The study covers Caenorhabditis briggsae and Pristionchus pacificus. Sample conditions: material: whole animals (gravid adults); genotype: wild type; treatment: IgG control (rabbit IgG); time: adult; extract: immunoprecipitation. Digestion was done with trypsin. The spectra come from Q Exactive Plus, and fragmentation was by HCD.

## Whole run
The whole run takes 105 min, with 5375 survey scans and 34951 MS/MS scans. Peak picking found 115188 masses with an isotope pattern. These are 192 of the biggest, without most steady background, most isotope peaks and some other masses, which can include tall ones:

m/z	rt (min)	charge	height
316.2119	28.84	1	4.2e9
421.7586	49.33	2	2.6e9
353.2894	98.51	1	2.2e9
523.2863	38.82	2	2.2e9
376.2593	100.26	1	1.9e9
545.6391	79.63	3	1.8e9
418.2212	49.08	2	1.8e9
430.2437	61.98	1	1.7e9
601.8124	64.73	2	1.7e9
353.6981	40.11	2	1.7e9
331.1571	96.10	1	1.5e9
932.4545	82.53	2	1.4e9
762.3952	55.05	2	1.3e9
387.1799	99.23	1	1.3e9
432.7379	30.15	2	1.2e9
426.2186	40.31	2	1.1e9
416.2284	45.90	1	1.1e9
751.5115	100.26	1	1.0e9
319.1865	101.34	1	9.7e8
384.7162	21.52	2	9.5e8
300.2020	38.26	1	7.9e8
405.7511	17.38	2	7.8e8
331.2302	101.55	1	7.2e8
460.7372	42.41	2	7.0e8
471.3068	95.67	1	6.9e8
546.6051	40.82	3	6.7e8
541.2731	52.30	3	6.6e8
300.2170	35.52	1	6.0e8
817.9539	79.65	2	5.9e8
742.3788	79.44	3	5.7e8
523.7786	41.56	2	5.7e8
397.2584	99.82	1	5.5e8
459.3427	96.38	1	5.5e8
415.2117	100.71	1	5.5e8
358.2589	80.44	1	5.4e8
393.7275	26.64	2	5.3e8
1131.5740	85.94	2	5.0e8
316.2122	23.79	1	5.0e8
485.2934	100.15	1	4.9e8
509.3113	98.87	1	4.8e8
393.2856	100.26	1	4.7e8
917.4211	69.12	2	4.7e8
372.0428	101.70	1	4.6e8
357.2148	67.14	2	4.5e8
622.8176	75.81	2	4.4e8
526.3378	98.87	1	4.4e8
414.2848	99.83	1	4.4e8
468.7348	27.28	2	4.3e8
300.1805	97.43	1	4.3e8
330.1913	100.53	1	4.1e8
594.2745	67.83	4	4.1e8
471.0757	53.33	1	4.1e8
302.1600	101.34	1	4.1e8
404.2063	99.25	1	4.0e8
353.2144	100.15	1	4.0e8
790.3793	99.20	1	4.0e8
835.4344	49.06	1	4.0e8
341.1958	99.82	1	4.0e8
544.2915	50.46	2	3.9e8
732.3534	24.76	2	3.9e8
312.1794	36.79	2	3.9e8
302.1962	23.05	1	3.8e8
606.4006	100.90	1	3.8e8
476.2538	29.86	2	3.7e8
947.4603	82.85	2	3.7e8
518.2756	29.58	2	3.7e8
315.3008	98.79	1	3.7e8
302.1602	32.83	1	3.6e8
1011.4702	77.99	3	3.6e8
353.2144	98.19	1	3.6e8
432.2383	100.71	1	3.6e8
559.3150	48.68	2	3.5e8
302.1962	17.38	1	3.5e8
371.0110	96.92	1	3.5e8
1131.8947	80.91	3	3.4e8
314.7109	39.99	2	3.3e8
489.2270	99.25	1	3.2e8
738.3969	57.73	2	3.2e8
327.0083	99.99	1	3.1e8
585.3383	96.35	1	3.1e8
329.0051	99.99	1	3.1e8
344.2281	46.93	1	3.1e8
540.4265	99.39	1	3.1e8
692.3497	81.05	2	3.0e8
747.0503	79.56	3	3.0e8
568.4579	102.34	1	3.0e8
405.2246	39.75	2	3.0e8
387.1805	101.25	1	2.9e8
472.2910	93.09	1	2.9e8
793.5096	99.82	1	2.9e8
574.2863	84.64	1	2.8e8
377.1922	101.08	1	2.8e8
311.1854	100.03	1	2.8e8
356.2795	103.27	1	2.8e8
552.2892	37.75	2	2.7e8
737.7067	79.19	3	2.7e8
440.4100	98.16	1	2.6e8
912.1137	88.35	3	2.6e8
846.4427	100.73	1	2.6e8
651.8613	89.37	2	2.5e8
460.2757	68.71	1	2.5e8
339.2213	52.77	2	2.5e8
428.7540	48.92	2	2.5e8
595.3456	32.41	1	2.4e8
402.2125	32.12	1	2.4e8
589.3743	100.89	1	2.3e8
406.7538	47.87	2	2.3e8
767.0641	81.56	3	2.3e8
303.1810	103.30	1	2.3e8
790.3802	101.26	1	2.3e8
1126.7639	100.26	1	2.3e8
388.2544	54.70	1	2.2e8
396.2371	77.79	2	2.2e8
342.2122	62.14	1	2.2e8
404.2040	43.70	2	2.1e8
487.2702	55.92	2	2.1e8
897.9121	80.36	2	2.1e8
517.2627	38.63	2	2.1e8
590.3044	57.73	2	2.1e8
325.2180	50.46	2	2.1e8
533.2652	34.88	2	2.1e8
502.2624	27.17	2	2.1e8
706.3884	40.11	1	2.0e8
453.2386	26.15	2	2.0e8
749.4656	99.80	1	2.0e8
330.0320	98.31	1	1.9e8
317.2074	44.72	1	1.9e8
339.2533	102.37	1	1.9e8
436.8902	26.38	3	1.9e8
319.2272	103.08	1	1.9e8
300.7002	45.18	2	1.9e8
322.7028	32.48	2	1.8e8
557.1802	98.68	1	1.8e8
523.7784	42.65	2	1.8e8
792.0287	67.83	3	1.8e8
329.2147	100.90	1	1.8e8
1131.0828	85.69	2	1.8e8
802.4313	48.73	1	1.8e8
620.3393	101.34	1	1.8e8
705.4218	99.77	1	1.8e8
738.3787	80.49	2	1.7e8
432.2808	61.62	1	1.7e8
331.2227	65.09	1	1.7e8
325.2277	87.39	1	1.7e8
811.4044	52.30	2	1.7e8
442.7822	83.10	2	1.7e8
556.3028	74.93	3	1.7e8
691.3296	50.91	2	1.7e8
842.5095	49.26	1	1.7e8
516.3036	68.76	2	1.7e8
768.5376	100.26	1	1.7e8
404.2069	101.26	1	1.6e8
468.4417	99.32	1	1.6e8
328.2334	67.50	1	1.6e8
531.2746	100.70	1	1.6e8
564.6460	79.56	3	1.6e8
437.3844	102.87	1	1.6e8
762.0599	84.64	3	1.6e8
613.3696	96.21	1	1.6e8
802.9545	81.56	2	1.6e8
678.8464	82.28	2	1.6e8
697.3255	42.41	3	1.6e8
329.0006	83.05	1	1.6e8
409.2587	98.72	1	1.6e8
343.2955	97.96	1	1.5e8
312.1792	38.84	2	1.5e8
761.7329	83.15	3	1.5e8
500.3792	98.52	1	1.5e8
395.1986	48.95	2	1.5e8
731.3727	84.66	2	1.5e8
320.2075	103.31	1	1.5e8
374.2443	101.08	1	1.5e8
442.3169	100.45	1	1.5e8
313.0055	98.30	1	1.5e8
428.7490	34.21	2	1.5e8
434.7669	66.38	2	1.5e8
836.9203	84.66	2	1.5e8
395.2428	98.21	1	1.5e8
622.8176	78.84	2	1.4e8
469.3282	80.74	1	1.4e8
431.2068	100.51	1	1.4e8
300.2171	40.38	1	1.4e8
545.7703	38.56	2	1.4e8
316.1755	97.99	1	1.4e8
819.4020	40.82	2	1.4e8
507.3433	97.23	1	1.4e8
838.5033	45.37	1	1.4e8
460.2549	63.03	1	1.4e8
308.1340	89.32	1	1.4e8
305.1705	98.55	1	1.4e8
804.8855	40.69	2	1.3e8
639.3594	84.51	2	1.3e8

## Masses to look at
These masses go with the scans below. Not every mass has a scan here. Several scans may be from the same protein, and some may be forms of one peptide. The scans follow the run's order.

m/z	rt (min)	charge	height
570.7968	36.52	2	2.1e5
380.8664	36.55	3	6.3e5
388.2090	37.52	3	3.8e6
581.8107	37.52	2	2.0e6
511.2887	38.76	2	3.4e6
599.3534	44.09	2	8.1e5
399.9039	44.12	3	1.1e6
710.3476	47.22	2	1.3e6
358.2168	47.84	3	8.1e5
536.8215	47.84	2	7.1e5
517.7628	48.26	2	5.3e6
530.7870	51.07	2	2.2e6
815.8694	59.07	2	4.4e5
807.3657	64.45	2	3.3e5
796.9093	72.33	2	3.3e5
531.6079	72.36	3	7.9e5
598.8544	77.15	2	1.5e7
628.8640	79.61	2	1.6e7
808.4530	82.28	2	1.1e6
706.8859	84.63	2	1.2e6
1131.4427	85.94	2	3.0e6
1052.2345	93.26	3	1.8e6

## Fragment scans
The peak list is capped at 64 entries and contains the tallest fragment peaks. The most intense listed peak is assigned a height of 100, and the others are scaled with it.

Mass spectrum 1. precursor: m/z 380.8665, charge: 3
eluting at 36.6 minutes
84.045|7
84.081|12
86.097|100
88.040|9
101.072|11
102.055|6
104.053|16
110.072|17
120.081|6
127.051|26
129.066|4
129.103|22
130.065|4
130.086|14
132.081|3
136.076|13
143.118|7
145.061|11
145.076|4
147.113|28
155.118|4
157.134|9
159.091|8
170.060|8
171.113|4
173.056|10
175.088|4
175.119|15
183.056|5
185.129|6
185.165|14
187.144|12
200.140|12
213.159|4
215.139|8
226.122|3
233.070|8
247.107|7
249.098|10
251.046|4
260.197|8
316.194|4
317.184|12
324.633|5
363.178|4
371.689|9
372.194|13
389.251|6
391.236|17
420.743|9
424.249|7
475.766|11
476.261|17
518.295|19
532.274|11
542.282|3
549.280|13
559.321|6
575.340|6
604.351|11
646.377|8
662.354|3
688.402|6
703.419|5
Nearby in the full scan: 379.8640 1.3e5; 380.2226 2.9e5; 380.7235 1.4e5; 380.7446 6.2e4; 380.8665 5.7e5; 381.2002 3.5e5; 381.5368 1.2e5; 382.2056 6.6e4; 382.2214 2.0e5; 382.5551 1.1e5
What each peak is: 147.113 is y1; 260.197 is y2; 391.236 is y3; 604.351 is y6; 703.419 is y7; 420.743 is y8²⁺; 542.282 is y10²⁺; 173.056 is b2; 129.103 is y1-H2O; 130.086 is y1-NH3; 476.261 is y9-NH3²⁺; 145.061 is a2; 84.045 is immonium Q-NH3; 84.081 is immonium K-NH3; 86.097 is immonium L/I; 88.040 is immonium D; 101.072 is immonium Q; 104.053 is immonium M; 110.072 is immonium H
Best hit: GDQHVGGVMIK (prob. 0.99)
Protein: Unc-112 protein (WBGene00097594, A0A8R1YCI3, Pristionchus pacificus)

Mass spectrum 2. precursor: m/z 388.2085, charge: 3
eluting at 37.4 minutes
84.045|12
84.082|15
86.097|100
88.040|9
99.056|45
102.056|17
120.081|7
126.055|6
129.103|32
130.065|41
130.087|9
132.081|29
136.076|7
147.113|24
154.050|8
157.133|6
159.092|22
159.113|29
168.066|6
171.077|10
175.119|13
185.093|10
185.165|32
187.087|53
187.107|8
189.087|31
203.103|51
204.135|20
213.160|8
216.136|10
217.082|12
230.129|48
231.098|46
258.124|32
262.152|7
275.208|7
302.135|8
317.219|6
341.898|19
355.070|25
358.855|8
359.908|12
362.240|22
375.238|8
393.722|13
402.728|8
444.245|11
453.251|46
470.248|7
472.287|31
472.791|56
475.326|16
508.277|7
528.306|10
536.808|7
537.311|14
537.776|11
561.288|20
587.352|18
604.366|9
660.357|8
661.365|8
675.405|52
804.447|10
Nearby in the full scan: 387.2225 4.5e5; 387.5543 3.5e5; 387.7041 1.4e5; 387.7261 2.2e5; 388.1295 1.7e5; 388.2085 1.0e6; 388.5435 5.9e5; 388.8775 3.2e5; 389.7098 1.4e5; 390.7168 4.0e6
What each peak is: 147.113 is y1; 275.208 is y2; 362.240 is y3; 475.326 is y4; 604.366 is y5; 675.405 is y6; 804.447 is y7; 402.728 is y7²⁺; 453.251 is y8²⁺; 258.124 is b2; 129.103 is y1-H2O; 130.087 is y1-NH3; 393.722 is y7-H2O²⁺; 444.245 is y8-H2O²⁺; 537.776 is y9-NH3²⁺; 230.129 is a2; 302.135 is int(TEA); 84.045 is immonium E-H2O; 84.082 is immonium K-NH3; 86.097 is immonium L/I; 102.056 is immonium E; 159.092 is immonium W
Best hit: AWTEAEISKK (prob. 0.99)
Protein: Large ribosomal subunit protein eL14 (WBGene00205731, A0A2A6BU50, Pristionchus pacificus)

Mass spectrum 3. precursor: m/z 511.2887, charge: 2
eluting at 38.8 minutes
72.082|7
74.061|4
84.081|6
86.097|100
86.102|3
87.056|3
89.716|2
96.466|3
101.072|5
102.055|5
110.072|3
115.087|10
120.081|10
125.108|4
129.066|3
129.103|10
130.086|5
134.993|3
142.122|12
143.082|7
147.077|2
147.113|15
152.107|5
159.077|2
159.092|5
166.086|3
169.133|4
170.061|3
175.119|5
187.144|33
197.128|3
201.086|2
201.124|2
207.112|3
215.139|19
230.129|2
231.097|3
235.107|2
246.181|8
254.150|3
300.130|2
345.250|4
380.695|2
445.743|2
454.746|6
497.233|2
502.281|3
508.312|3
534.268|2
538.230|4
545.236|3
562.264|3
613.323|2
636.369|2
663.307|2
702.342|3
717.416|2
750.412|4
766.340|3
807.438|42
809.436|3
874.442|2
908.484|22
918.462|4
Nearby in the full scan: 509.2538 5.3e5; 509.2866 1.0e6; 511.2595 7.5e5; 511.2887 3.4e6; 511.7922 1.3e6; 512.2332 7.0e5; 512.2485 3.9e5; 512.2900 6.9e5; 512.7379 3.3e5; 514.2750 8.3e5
What each peak is: 147.113 is y1; 246.181 is y2; 345.250 is y3; 508.312 is y4; 636.369 is y5; 750.412 is y6; 807.438 is y7; 908.484 is y8; 454.746 is y8²⁺; 215.139 is b2; 129.103 is y1-H2O; 130.086 is y1-NH3; 445.743 is y8-H2O²⁺; 197.128 is b2-H2O; 254.150 is b3-H2O; 497.233 is b5-NH3; 187.144 is a2; 502.281 is precursor-H2O²⁺; 159.077 is int(TG); 300.130 is int(GNQ); 72.082 is immonium V; 74.061 is immonium T; 84.081 is immonium K-NH3; 86.097 is immonium L/I; 87.056 is immonium N; 101.072 is immonium Q
Best hit: LTGNQYVVK (prob. 0.99)
Protein: Complex I-MWFE (WBGene00097623, A0A2A6CGM3, Pristionchus pacificus)

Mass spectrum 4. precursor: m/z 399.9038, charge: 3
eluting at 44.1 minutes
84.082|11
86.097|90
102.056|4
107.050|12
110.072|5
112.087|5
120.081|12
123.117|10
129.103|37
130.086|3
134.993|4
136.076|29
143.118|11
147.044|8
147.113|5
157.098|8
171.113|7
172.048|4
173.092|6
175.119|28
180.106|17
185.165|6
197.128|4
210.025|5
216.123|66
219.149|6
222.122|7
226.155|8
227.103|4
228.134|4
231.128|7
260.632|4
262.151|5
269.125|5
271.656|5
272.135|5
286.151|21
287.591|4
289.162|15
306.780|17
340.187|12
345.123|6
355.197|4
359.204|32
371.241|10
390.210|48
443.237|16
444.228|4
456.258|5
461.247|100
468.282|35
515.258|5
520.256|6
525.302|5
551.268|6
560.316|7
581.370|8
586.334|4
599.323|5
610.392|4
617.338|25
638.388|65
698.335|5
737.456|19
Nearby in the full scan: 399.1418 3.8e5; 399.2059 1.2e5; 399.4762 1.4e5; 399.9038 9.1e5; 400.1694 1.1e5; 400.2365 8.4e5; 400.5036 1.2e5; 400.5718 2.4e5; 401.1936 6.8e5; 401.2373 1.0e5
What each peak is: 175.119 is y1; 289.162 is y2; 390.210 is y3; 461.247 is y4; 231.128 is y4²⁺; 560.316 is y5; 617.338 is y6; 226.155 is b2; 355.197 is b3; 468.282 is b4; 581.370 is b5; 638.388 is b6; 737.456 is b7; 272.135 is y2-NH3; 443.237 is y4-H2O; 222.122 is y4-H2O²⁺; 271.656 is y5-H2O²⁺; 599.323 is y6-H2O; 610.392 is a6; 129.103 is int(GV-CO); 143.118 is int(IG-CO); 157.098 is int(GV); 171.113 is int(IG); 173.092 is int(AT); 227.103 is int(PE); 228.134 is int(GVA); 340.187 is int(PEL); 84.082 is immonium K-NH3; 86.097 is immonium L/I; 102.056 is immonium E; 112.087 is immonium R-NH3
Best hit: KPELIGVATNR (prob. 0.99)
Protein: Unc-112 protein (WBGene00097594, A0A8R1YCI3, Pristionchus pacificus)

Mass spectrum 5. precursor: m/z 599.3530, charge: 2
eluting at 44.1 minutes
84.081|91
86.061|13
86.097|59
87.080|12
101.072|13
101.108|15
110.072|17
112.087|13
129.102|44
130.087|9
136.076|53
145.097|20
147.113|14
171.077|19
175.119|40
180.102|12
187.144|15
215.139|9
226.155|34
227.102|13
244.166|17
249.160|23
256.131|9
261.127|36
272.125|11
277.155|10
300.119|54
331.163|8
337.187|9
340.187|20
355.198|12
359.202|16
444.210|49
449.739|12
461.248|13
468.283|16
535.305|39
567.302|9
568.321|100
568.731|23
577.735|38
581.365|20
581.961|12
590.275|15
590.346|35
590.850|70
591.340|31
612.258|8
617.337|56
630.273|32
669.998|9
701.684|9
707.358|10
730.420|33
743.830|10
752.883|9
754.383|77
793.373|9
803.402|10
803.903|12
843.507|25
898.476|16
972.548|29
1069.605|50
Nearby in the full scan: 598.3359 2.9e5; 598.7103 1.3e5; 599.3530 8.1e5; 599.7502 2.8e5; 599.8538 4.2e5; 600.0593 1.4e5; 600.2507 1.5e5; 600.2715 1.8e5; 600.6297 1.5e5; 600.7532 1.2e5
The same neutral mass as scan 4, in a different charge state and at about the same time. The peaks in common include that scan's b2, b3, b4, b5, y1, y4 and y6.
What each peak is: 175.119 is y1; 461.248 is y4; 617.337 is y6; 730.420 is y7; 843.507 is y8; 972.548 is y9; 1069.605 is y10; 535.305 is y10²⁺; 226.155 is b2; 355.198 is b3; 468.283 is b4; 581.365 is b5; 337.187 is b3-H2O; 101.108 is a1; 590.346 is precursor-H2O²⁺; 340.187 is int(PEL); 84.081 is immonium K-NH3; 86.097 is immonium L/I; 112.087 is immonium R-NH3
Best hit: KPELIGVATNR (prob. 0.99)
Protein: Unc-112 protein (WBGene00097594, A0A8R1YCI3, Pristionchus pacificus)

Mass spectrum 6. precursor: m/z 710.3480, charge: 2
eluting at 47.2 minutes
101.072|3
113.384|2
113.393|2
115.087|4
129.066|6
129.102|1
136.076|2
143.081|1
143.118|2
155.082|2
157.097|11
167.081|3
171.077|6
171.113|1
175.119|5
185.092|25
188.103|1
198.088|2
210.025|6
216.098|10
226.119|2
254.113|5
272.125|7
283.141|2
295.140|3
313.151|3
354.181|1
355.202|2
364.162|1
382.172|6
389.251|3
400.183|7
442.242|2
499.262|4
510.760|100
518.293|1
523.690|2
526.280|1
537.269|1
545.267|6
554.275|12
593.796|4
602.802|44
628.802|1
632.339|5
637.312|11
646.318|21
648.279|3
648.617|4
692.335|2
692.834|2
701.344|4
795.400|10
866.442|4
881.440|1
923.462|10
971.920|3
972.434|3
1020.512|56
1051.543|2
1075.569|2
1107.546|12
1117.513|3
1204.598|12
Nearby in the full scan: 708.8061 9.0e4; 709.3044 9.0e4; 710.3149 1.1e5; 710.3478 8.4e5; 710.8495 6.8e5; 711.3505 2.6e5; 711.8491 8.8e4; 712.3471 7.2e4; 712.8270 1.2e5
What each peak is: 175.119 is y1; 389.251 is y3; 518.293 is y4; 632.339 is y5; 795.400 is y6; 866.442 is y7; 923.462 is y8; 1020.512 is y9; 510.760 is y9²⁺; 1107.546 is y10; 554.275 is y10²⁺; 1204.598 is y11; 602.802 is y11²⁺; 646.318 is y12²⁺; 129.066 is b2; 216.098 is b3; 313.151 is b4; 400.183 is b5; 545.267 is y10-H2O²⁺; 593.796 is y11-H2O²⁺; 637.312 is y12-H2O²⁺; 198.088 is b3-H2O; 295.140 is b4-H2O; 382.172 is b5-H2O; 101.072 is a2; 188.103 is a3; 701.344 is precursor-H2O²⁺; 155.082 is int(PG); 157.097 is int(SP-CO); 167.081 is int(SP-H2O); 185.092 is int(SP); 226.119 is int(PGA); 254.113 is int(SPS-H2O); 272.125 is int(SPS); 136.076 is immonium Y
Best hit: GASPSPGAYNETLR (prob. 0.99)
Protein: Unc-112 protein (WBGene00097594, A0A8R1YCI3, Pristionchus pacificus)

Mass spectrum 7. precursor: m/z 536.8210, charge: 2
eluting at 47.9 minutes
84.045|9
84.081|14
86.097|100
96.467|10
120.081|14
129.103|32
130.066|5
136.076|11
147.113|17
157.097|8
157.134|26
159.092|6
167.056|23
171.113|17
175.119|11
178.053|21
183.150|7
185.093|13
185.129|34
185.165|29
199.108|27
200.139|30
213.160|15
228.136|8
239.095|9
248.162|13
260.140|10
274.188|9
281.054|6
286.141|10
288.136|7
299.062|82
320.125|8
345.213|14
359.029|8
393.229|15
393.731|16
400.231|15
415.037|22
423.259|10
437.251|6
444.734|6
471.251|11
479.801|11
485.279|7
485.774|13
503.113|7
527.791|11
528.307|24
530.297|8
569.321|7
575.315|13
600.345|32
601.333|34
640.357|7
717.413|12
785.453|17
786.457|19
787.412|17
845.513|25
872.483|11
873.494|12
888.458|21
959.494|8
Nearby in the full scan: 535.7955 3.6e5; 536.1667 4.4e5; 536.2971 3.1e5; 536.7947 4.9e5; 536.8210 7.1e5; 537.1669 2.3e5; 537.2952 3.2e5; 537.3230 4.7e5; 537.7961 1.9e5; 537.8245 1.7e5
What each peak is: 147.113 is y1; 248.162 is y2; 717.413 is y6; 845.513 is y7; 423.259 is y7²⁺; 479.801 is y8²⁺; 228.136 is b2; 471.251 is b4; 129.103 is y1-H2O; 200.139 is a2; 528.307 is precursor-NH3²⁺; 84.045 is immonium Q-NH3; 84.081 is immonium K-NH3; 86.097 is immonium L/I
Best hit: NLKDLQLTK (prob. 0.98)
Protein: Large ribosomal subunit protein eL14 (WBGene00205731, A0A2A6BU50, Pristionchus pacificus)
Probably mixed in: TPSPITAEVR, 2+, precursor 535.80. Ions: 175.119 is y1; 199.108 is b2; 274.188 is y2; 286.141 is b3; 575.315 is y5; 785.453 is y7; 872.483 is y8

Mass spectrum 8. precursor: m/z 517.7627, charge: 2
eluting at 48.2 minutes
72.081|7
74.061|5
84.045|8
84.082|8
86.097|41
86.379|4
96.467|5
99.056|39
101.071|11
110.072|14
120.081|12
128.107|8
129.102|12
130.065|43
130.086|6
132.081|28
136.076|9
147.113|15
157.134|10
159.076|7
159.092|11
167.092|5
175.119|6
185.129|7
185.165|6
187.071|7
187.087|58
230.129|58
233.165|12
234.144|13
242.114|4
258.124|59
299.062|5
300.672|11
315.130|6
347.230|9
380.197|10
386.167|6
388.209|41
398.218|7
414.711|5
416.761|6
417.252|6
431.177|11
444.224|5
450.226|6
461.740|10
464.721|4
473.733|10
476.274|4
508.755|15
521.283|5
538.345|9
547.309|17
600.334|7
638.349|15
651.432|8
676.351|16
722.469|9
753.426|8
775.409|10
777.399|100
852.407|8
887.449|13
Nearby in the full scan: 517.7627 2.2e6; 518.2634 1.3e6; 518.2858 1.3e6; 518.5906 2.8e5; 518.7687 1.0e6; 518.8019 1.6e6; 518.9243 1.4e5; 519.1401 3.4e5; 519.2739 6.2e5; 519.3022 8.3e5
Against scan 2, the neutral mass is about 128.09 Da lighter. Recurring here: scan 2's b2 and y1. Shifted by that mass: scan 2's y3 to 234.144 (y2 here), y4 to 347.230 (y3 here), y5 to 476.274 (y4 here), y6 to 547.309 (y5 here), y7 to 676.351 (y6 here).
What each peak is: 147.113 is y1; 234.144 is y2; 347.230 is y3; 476.274 is y4; 547.309 is y5; 676.351 is y6; 777.399 is y7; 258.124 is b2; 129.102 is y1-H2O; 130.086 is y1-NH3; 380.197 is y7-H2O²⁺; 473.733 is y8-NH3²⁺; 230.129 is a2; 508.755 is precursor-H2O²⁺; 431.177 is int(TEAE); 74.061 is immonium T; 84.045 is immonium E-H2O; 84.082 is immonium K-NH3; 86.097 is immonium L/I; 159.092 is immonium W
Best hit: AWTEAEISK (prob. 0.99)
Protein: Large ribosomal subunit protein eL14 (WBGene00205731, A0A2A6BU50, Pristionchus pacificus)

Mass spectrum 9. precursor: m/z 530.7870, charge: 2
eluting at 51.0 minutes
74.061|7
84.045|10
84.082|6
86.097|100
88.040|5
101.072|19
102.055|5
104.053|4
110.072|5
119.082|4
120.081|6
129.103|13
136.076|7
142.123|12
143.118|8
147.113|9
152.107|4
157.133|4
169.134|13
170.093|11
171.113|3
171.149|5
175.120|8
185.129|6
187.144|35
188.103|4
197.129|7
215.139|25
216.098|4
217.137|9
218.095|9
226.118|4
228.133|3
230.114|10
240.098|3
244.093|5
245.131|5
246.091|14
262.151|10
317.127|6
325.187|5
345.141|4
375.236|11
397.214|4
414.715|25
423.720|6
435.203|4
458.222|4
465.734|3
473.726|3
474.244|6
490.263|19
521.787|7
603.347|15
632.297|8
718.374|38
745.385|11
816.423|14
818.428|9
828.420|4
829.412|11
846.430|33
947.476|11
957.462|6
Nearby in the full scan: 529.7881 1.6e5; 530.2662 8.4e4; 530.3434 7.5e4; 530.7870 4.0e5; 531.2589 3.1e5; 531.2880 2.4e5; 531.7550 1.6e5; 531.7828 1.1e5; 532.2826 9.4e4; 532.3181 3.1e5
What each peak is: 175.120 is y1; 262.151 is y2; 375.236 is y3; 490.263 is y4; 603.347 is y5; 718.374 is y6; 846.430 is y7; 423.720 is y7²⁺; 947.476 is y8; 474.244 is y8²⁺; 215.139 is b2; 458.222 is b4; 828.420 is y7-H2O; 829.412 is y7-NH3; 414.715 is y7-H2O²⁺; 465.734 is y8-NH3²⁺; 197.129 is b2-H2O; 325.187 is b3-H2O; 187.144 is a2; 216.098 is int(QD-CO); 230.114 is int(TQ); 244.093 is int(QD); 345.141 is int(TQD); 74.061 is immonium T; 84.045 is immonium Q-NH3; 86.097 is immonium L/I; 88.040 is immonium D; 101.072 is immonium Q
Best hit: LTQDIDLSR (prob. 0.99)
Protein: Unc-112 protein (WBGene00097594, A0A8R1YCI3, Pristionchus pacificus)

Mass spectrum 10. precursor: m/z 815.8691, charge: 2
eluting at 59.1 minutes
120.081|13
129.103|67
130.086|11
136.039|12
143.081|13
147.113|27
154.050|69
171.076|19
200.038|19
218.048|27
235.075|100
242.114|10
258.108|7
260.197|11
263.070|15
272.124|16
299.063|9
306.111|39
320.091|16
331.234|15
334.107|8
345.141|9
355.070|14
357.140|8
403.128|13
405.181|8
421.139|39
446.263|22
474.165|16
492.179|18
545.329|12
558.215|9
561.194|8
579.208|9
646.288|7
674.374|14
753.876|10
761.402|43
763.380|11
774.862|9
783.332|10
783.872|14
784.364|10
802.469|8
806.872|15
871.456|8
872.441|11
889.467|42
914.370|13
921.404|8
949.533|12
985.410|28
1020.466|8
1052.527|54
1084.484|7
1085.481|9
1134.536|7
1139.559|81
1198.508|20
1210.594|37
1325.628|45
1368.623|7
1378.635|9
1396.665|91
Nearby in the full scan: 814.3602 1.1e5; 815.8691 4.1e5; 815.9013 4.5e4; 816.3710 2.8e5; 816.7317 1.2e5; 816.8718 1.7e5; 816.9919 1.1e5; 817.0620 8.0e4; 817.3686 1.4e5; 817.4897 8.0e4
What each peak is: 147.113 is y1; 260.197 is y2; 331.234 is y3; 446.263 is y4; 545.329 is y5; 674.374 is y6; 761.402 is y7; 889.467 is y8; 1052.527 is y9; 1139.559 is y10; 1210.594 is y11; 1325.628 is y12; 1396.665 is y13; 235.075 is b2; 306.111 is b3; 421.139 is b4; 492.179 is b5; 579.208 is b6; 129.103 is y1-H2O; 130.086 is y1-NH3; 871.456 is y8-H2O; 872.441 is y8-NH3; 1378.635 is y13-H2O; 171.076 is b2-CH4SO; 242.114 is b3-CH4SO; 357.140 is b4-CH4SO; 403.128 is b4-H2O; 474.165 is b5-H2O; 561.194 is b6-H2O; 783.872 is precursor-CH4SO²⁺; 806.872 is precursor-H2O²⁺; 258.108 is int(ADA); 334.107 is int(M(+15.99)AD); 345.141 is int(QSE)
Best hit: SM(+15.99)ADASYQSEVDAIK (prob. 0.99)
Protein: Unc-112 protein (WBGene00097594, A0A8R1YCI3, Pristionchus pacificus)

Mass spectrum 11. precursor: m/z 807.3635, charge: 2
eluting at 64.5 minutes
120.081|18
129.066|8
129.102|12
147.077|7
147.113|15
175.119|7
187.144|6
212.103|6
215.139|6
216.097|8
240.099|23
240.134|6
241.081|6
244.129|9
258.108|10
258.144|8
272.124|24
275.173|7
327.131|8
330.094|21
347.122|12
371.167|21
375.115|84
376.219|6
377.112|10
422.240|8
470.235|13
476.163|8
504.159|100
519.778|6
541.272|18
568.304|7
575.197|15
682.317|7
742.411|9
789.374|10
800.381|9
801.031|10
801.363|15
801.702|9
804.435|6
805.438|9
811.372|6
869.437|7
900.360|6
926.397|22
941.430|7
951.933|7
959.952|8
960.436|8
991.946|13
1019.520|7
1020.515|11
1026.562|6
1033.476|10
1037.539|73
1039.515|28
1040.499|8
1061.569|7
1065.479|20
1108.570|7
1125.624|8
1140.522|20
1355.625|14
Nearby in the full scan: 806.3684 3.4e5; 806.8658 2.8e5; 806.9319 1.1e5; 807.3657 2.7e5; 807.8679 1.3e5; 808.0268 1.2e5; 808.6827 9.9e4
What each peak is: 147.113 is y1; 275.173 is y2; 422.240 is y3; 682.317 is y5; 811.372 is y6; 926.397 is y7; 1140.522 is y9; 1355.625 is y11; 258.108 is b2; 129.102 is y1-H2O; 258.144 is y2-NH3; 240.099 is b2-H2O; 241.081 is b2-NH3; 327.131 is b3-H2O; 120.081 is immonium F
Best hit: EQSQTLDEEMFQK as its M+1 isotope (prob. 0.99)
Protein: Unc-112 protein (WBGene00097594, A0A8R1YCI3, Pristionchus pacificus)

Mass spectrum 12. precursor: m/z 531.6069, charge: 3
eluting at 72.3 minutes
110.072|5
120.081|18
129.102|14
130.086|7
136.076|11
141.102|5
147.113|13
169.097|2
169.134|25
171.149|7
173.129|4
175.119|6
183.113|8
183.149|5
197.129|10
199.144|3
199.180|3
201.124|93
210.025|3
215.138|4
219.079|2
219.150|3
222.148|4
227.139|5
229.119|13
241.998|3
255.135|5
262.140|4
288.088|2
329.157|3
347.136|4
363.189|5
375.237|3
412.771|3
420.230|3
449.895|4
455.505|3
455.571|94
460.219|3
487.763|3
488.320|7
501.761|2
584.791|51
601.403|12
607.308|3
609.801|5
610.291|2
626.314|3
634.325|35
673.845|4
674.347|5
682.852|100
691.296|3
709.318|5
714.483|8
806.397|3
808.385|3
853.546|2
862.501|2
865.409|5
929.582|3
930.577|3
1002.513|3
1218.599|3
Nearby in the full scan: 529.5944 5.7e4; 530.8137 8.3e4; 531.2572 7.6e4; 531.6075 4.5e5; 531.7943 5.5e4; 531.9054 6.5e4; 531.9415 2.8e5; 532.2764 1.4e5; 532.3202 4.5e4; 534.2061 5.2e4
What each peak is: 147.113 is y1; 262.140 is y2; 363.189 is y3; 865.409 is y7; 584.791 is y9²⁺; 634.325 is y10²⁺; 682.852 is y11²⁺; 455.571 is y11³⁺; 229.119 is b2; 129.102 is y1-H2O; 130.086 is y1-NH3; 673.845 is y11-H2O²⁺; 607.308 is b10-NH3²⁺; 201.124 is a2; 169.134 is int(PV-CO); 197.129 is int(PV); 120.081 is immonium F; 136.076 is immonium Y; 674.347 is y11-H2O²⁺ M+1
Best hit: DLPVFRPQNYTDK (prob. 0.95)
Protein: Unc-112 protein (WBGene00097594, A0A8R1YCI3, Pristionchus pacificus)

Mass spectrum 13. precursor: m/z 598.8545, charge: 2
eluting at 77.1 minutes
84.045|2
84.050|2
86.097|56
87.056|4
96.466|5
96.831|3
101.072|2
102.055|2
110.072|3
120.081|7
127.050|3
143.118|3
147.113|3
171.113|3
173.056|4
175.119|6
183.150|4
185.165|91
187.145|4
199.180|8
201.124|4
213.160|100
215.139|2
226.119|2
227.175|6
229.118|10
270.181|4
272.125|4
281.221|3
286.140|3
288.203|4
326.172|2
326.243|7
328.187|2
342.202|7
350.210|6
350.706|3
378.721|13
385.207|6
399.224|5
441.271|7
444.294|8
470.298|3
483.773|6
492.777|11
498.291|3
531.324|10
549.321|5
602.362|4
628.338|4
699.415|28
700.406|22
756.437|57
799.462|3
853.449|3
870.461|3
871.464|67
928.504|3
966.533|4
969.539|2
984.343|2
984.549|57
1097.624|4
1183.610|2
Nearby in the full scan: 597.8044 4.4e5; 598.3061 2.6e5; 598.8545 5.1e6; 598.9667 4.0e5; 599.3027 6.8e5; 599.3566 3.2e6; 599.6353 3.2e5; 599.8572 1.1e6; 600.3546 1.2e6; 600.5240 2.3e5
What each peak is: 175.119 is y1; 288.203 is y2; 444.294 is y4; 531.324 is y5; 602.362 is y6; 699.415 is y7; 350.210 is y7²⁺; 756.437 is y8; 378.721 is y8²⁺; 871.464 is y9; 984.549 is y10; 492.777 is y10²⁺; 1097.624 is y11; 549.321 is y11²⁺; 213.160 is b2; 326.243 is b3; 441.271 is b4; 498.291 is b5; 853.449 is y9-H2O; 966.533 is y10-H2O; 483.773 is y10-H2O²⁺; 185.165 is a2; 470.298 is a5; 173.056 is int(DG); 199.180 is int(LL-CO); 201.124 is int(LD-CO); 226.119 is int(GPA); 227.175 is int(LL); 229.118 is int(LD); 270.181 is int(GVL); 286.140 is int(LDG); 342.202 is int(LLD); 399.224 is int(LLDG); 86.097 is immonium L/I
Best hit: VLLDGPASGVLR (prob. 0.99)
Protein: Large ribosomal subunit protein eL14 (WBGene00205731, A0A2A6BU50, Pristionchus pacificus)

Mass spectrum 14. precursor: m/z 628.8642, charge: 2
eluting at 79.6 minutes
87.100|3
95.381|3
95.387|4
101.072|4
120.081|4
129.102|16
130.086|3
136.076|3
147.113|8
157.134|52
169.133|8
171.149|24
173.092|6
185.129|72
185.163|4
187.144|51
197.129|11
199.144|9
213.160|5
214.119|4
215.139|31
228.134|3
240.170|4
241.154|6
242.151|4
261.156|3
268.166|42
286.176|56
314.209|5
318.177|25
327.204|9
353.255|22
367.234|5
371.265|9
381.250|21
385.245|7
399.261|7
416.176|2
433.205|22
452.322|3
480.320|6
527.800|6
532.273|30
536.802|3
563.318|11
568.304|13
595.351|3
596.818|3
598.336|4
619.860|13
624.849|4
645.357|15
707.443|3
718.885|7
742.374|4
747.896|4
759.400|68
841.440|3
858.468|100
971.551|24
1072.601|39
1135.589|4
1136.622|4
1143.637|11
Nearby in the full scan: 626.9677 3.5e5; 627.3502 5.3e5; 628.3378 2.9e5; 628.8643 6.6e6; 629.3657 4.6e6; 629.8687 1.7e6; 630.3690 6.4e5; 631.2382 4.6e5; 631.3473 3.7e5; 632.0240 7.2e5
What each peak is: 147.113 is y1; 261.156 is y2; 318.177 is y3; 433.205 is y4; 532.273 is y5; 645.357 is y6; 759.400 is y7; 858.468 is y8; 971.551 is y9; 1072.601 is y10; 536.802 is y10²⁺; 1143.637 is y11; 185.129 is b2; 286.176 is b3; 399.261 is b4; 129.102 is y1-H2O; 130.086 is y1-NH3; 416.176 is y4-NH3; 742.374 is y7-NH3; 841.440 is y8-NH3; 527.800 is y10-H2O²⁺; 563.318 is y11-H2O²⁺; 268.166 is b3-H2O; 381.250 is b4-H2O; 480.320 is b5-H2O; 595.351 is b6-NH3; 707.443 is b7-H2O; 157.134 is a2; 371.265 is a4; 619.860 is precursor-H2O²⁺; 173.092 is int(AT); 185.163 is int(IV-CO); 187.144 is int(TI-CO); 197.129 is int(TI-H2O); 213.160 is int(IV); 214.119 is int(VN); 215.139 is int(TI); 228.134 is int(NI); 314.209 is int(TIV); 327.204 is int(IVN); 385.245 is int(ATIV)
Best hit: LATIVNIVDGNK (prob. 0.99)
Protein: Large ribosomal subunit protein eL14 (WBGene00205731, A0A2A6BU50, Pristionchus pacificus)

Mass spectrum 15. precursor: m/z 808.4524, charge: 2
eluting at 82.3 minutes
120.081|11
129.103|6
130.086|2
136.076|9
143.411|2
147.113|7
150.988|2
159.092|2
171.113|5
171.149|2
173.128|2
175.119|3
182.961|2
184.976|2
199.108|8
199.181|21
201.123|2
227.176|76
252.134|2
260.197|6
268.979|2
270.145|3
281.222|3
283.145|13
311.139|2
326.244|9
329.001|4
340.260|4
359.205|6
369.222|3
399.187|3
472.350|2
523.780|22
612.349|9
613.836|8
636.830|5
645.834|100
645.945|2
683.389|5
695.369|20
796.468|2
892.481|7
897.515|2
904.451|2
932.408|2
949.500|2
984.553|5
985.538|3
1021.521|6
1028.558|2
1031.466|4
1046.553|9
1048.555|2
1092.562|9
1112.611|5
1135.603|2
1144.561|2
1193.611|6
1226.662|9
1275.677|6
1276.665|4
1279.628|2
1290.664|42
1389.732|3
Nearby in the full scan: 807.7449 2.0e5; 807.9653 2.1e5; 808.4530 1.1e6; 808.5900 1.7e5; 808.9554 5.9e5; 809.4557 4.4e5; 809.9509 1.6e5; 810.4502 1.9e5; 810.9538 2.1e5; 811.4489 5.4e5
What each peak is: 147.113 is y1; 260.197 is y2; 472.350 is y4; 892.481 is y8; 1021.521 is y9; 1092.562 is y10; 1193.611 is y11; 1290.664 is y12; 645.834 is y12²⁺; 1389.732 is y13; 695.369 is y13²⁺; 227.176 is b2; 326.244 is b3; 1144.561 is b11; 129.103 is y1-H2O; 130.086 is y1-NH3; 1028.558 is y10-CH4SO; 1226.662 is y12-CH4SO; 613.836 is y12-CH4SO²⁺; 636.830 is y12-H2O²⁺; 199.181 is a2; 171.113 is int(PT-CO); 199.108 is int(PT); 252.134 is int(PTA-H2O); 270.145 is int(PTA); 399.187 is int(PTAE)
Best hit: LLVPTAEGM(+15.99)TDLVLK (prob. 0.99)
Protein: Unc-112 protein (WBGene00097594, A0A8R1YCI3, Pristionchus pacificus)

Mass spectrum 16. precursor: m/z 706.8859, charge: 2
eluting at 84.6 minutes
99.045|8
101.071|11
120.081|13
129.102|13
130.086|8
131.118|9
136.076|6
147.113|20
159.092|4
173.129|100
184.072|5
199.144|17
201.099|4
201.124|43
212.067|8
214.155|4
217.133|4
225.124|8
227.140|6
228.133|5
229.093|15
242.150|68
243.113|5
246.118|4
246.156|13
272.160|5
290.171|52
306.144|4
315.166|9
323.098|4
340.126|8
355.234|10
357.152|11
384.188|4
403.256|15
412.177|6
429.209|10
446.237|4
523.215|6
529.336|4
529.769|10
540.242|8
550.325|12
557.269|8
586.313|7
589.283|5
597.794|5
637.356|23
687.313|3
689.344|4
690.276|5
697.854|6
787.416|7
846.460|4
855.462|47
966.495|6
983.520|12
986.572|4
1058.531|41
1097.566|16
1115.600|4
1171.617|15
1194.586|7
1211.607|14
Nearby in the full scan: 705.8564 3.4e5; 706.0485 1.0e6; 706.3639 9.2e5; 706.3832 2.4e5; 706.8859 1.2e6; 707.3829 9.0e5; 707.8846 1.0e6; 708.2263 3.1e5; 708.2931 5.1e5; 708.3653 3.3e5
What each peak is: 246.156 is y2; 1058.531 is y9; 529.769 is y9²⁺; 1171.617 is y10; 586.313 is y10²⁺; 242.150 is b2; 355.234 is b3; 225.124 is b2-NH3; 214.155 is a2; 101.071 is immonium Q
Best hit: IQLPDMQIIDAR (prob. 0.90)
Protein: Unc-112 protein (WBGene00097594, A0A8R1YCI3, Pristionchus pacificus)

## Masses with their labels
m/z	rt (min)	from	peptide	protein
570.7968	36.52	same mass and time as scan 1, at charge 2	GDQHVGGVMIK	Unc-112 protein (A0A8R1YCI3)
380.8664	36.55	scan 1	GDQHVGGVMIK	Unc-112 protein (A0A8R1YCI3)
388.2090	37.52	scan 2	AWTEAEISKK	Large ribosomal subunit protein eL14 (A0A2A6BU50)
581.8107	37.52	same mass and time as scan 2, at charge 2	AWTEAEISKK	Large ribosomal subunit protein eL14 (A0A2A6BU50)
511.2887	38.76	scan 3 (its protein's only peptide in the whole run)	LTGNQYVVK	Complex I-MWFE (A0A2A6CGM3) (rests on one peptide)
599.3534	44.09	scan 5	KPELIGVATNR	Unc-112 protein (A0A8R1YCI3)
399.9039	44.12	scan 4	KPELIGVATNR	Unc-112 protein (A0A8R1YCI3)
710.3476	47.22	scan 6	GASPSPGAYNETLR	Unc-112 protein (A0A8R1YCI3)
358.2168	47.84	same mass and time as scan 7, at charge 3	NLKDLQLTK	Large ribosomal subunit protein eL14 (A0A2A6BU50)
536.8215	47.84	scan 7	NLKDLQLTK	Large ribosomal subunit protein eL14 (A0A2A6BU50)
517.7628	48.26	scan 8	AWTEAEISK	Large ribosomal subunit protein eL14 (A0A2A6BU50)
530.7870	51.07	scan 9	LTQDIDLSR	Unc-112 protein (A0A8R1YCI3)
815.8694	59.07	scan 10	SM(+15.99)ADASYQSEVDAIK	Unc-112 protein (A0A8R1YCI3)
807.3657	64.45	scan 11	EQSQTLDEEMFQK as its M+1 isotope	Unc-112 protein (A0A8R1YCI3)
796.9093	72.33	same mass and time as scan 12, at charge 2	DLPVFRPQNYTDK	Unc-112 protein (A0A8R1YCI3)
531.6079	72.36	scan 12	DLPVFRPQNYTDK	Unc-112 protein (A0A8R1YCI3)
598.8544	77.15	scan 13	VLLDGPASGVLR	Large ribosomal subunit protein eL14 (A0A2A6BU50)
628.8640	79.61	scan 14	LATIVNIVDGNK	Large ribosomal subunit protein eL14 (A0A2A6BU50)
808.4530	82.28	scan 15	LLVPTAEGM(+15.99)TDLVLK	Unc-112 protein (A0A8R1YCI3)
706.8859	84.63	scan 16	IQLPDMQIIDAR	Unc-112 protein (A0A8R1YCI3)
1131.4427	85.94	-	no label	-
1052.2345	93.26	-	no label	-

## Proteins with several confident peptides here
- Scans 1, 4, 5, 6, 9, 10, 11, 12, 15 and 16: 9 peptides of Unc-112 protein (WBGene00097594, A0A8R1YCI3, Pristionchus pacificus). These scans cover residues 36-55, 100-111, 228-241, 275-287, 481-495, 517-531, 629-639 and 708-720 of its 726 residues.
- Scans 2, 7, 8, 13 and 14: 5 peptides of Large ribosomal subunit protein eL14 (WBGene00205731, A0A2A6BU50, Pristionchus pacificus). These scans cover residues 25-48, 52-60 and 77-86 of its 138 residues.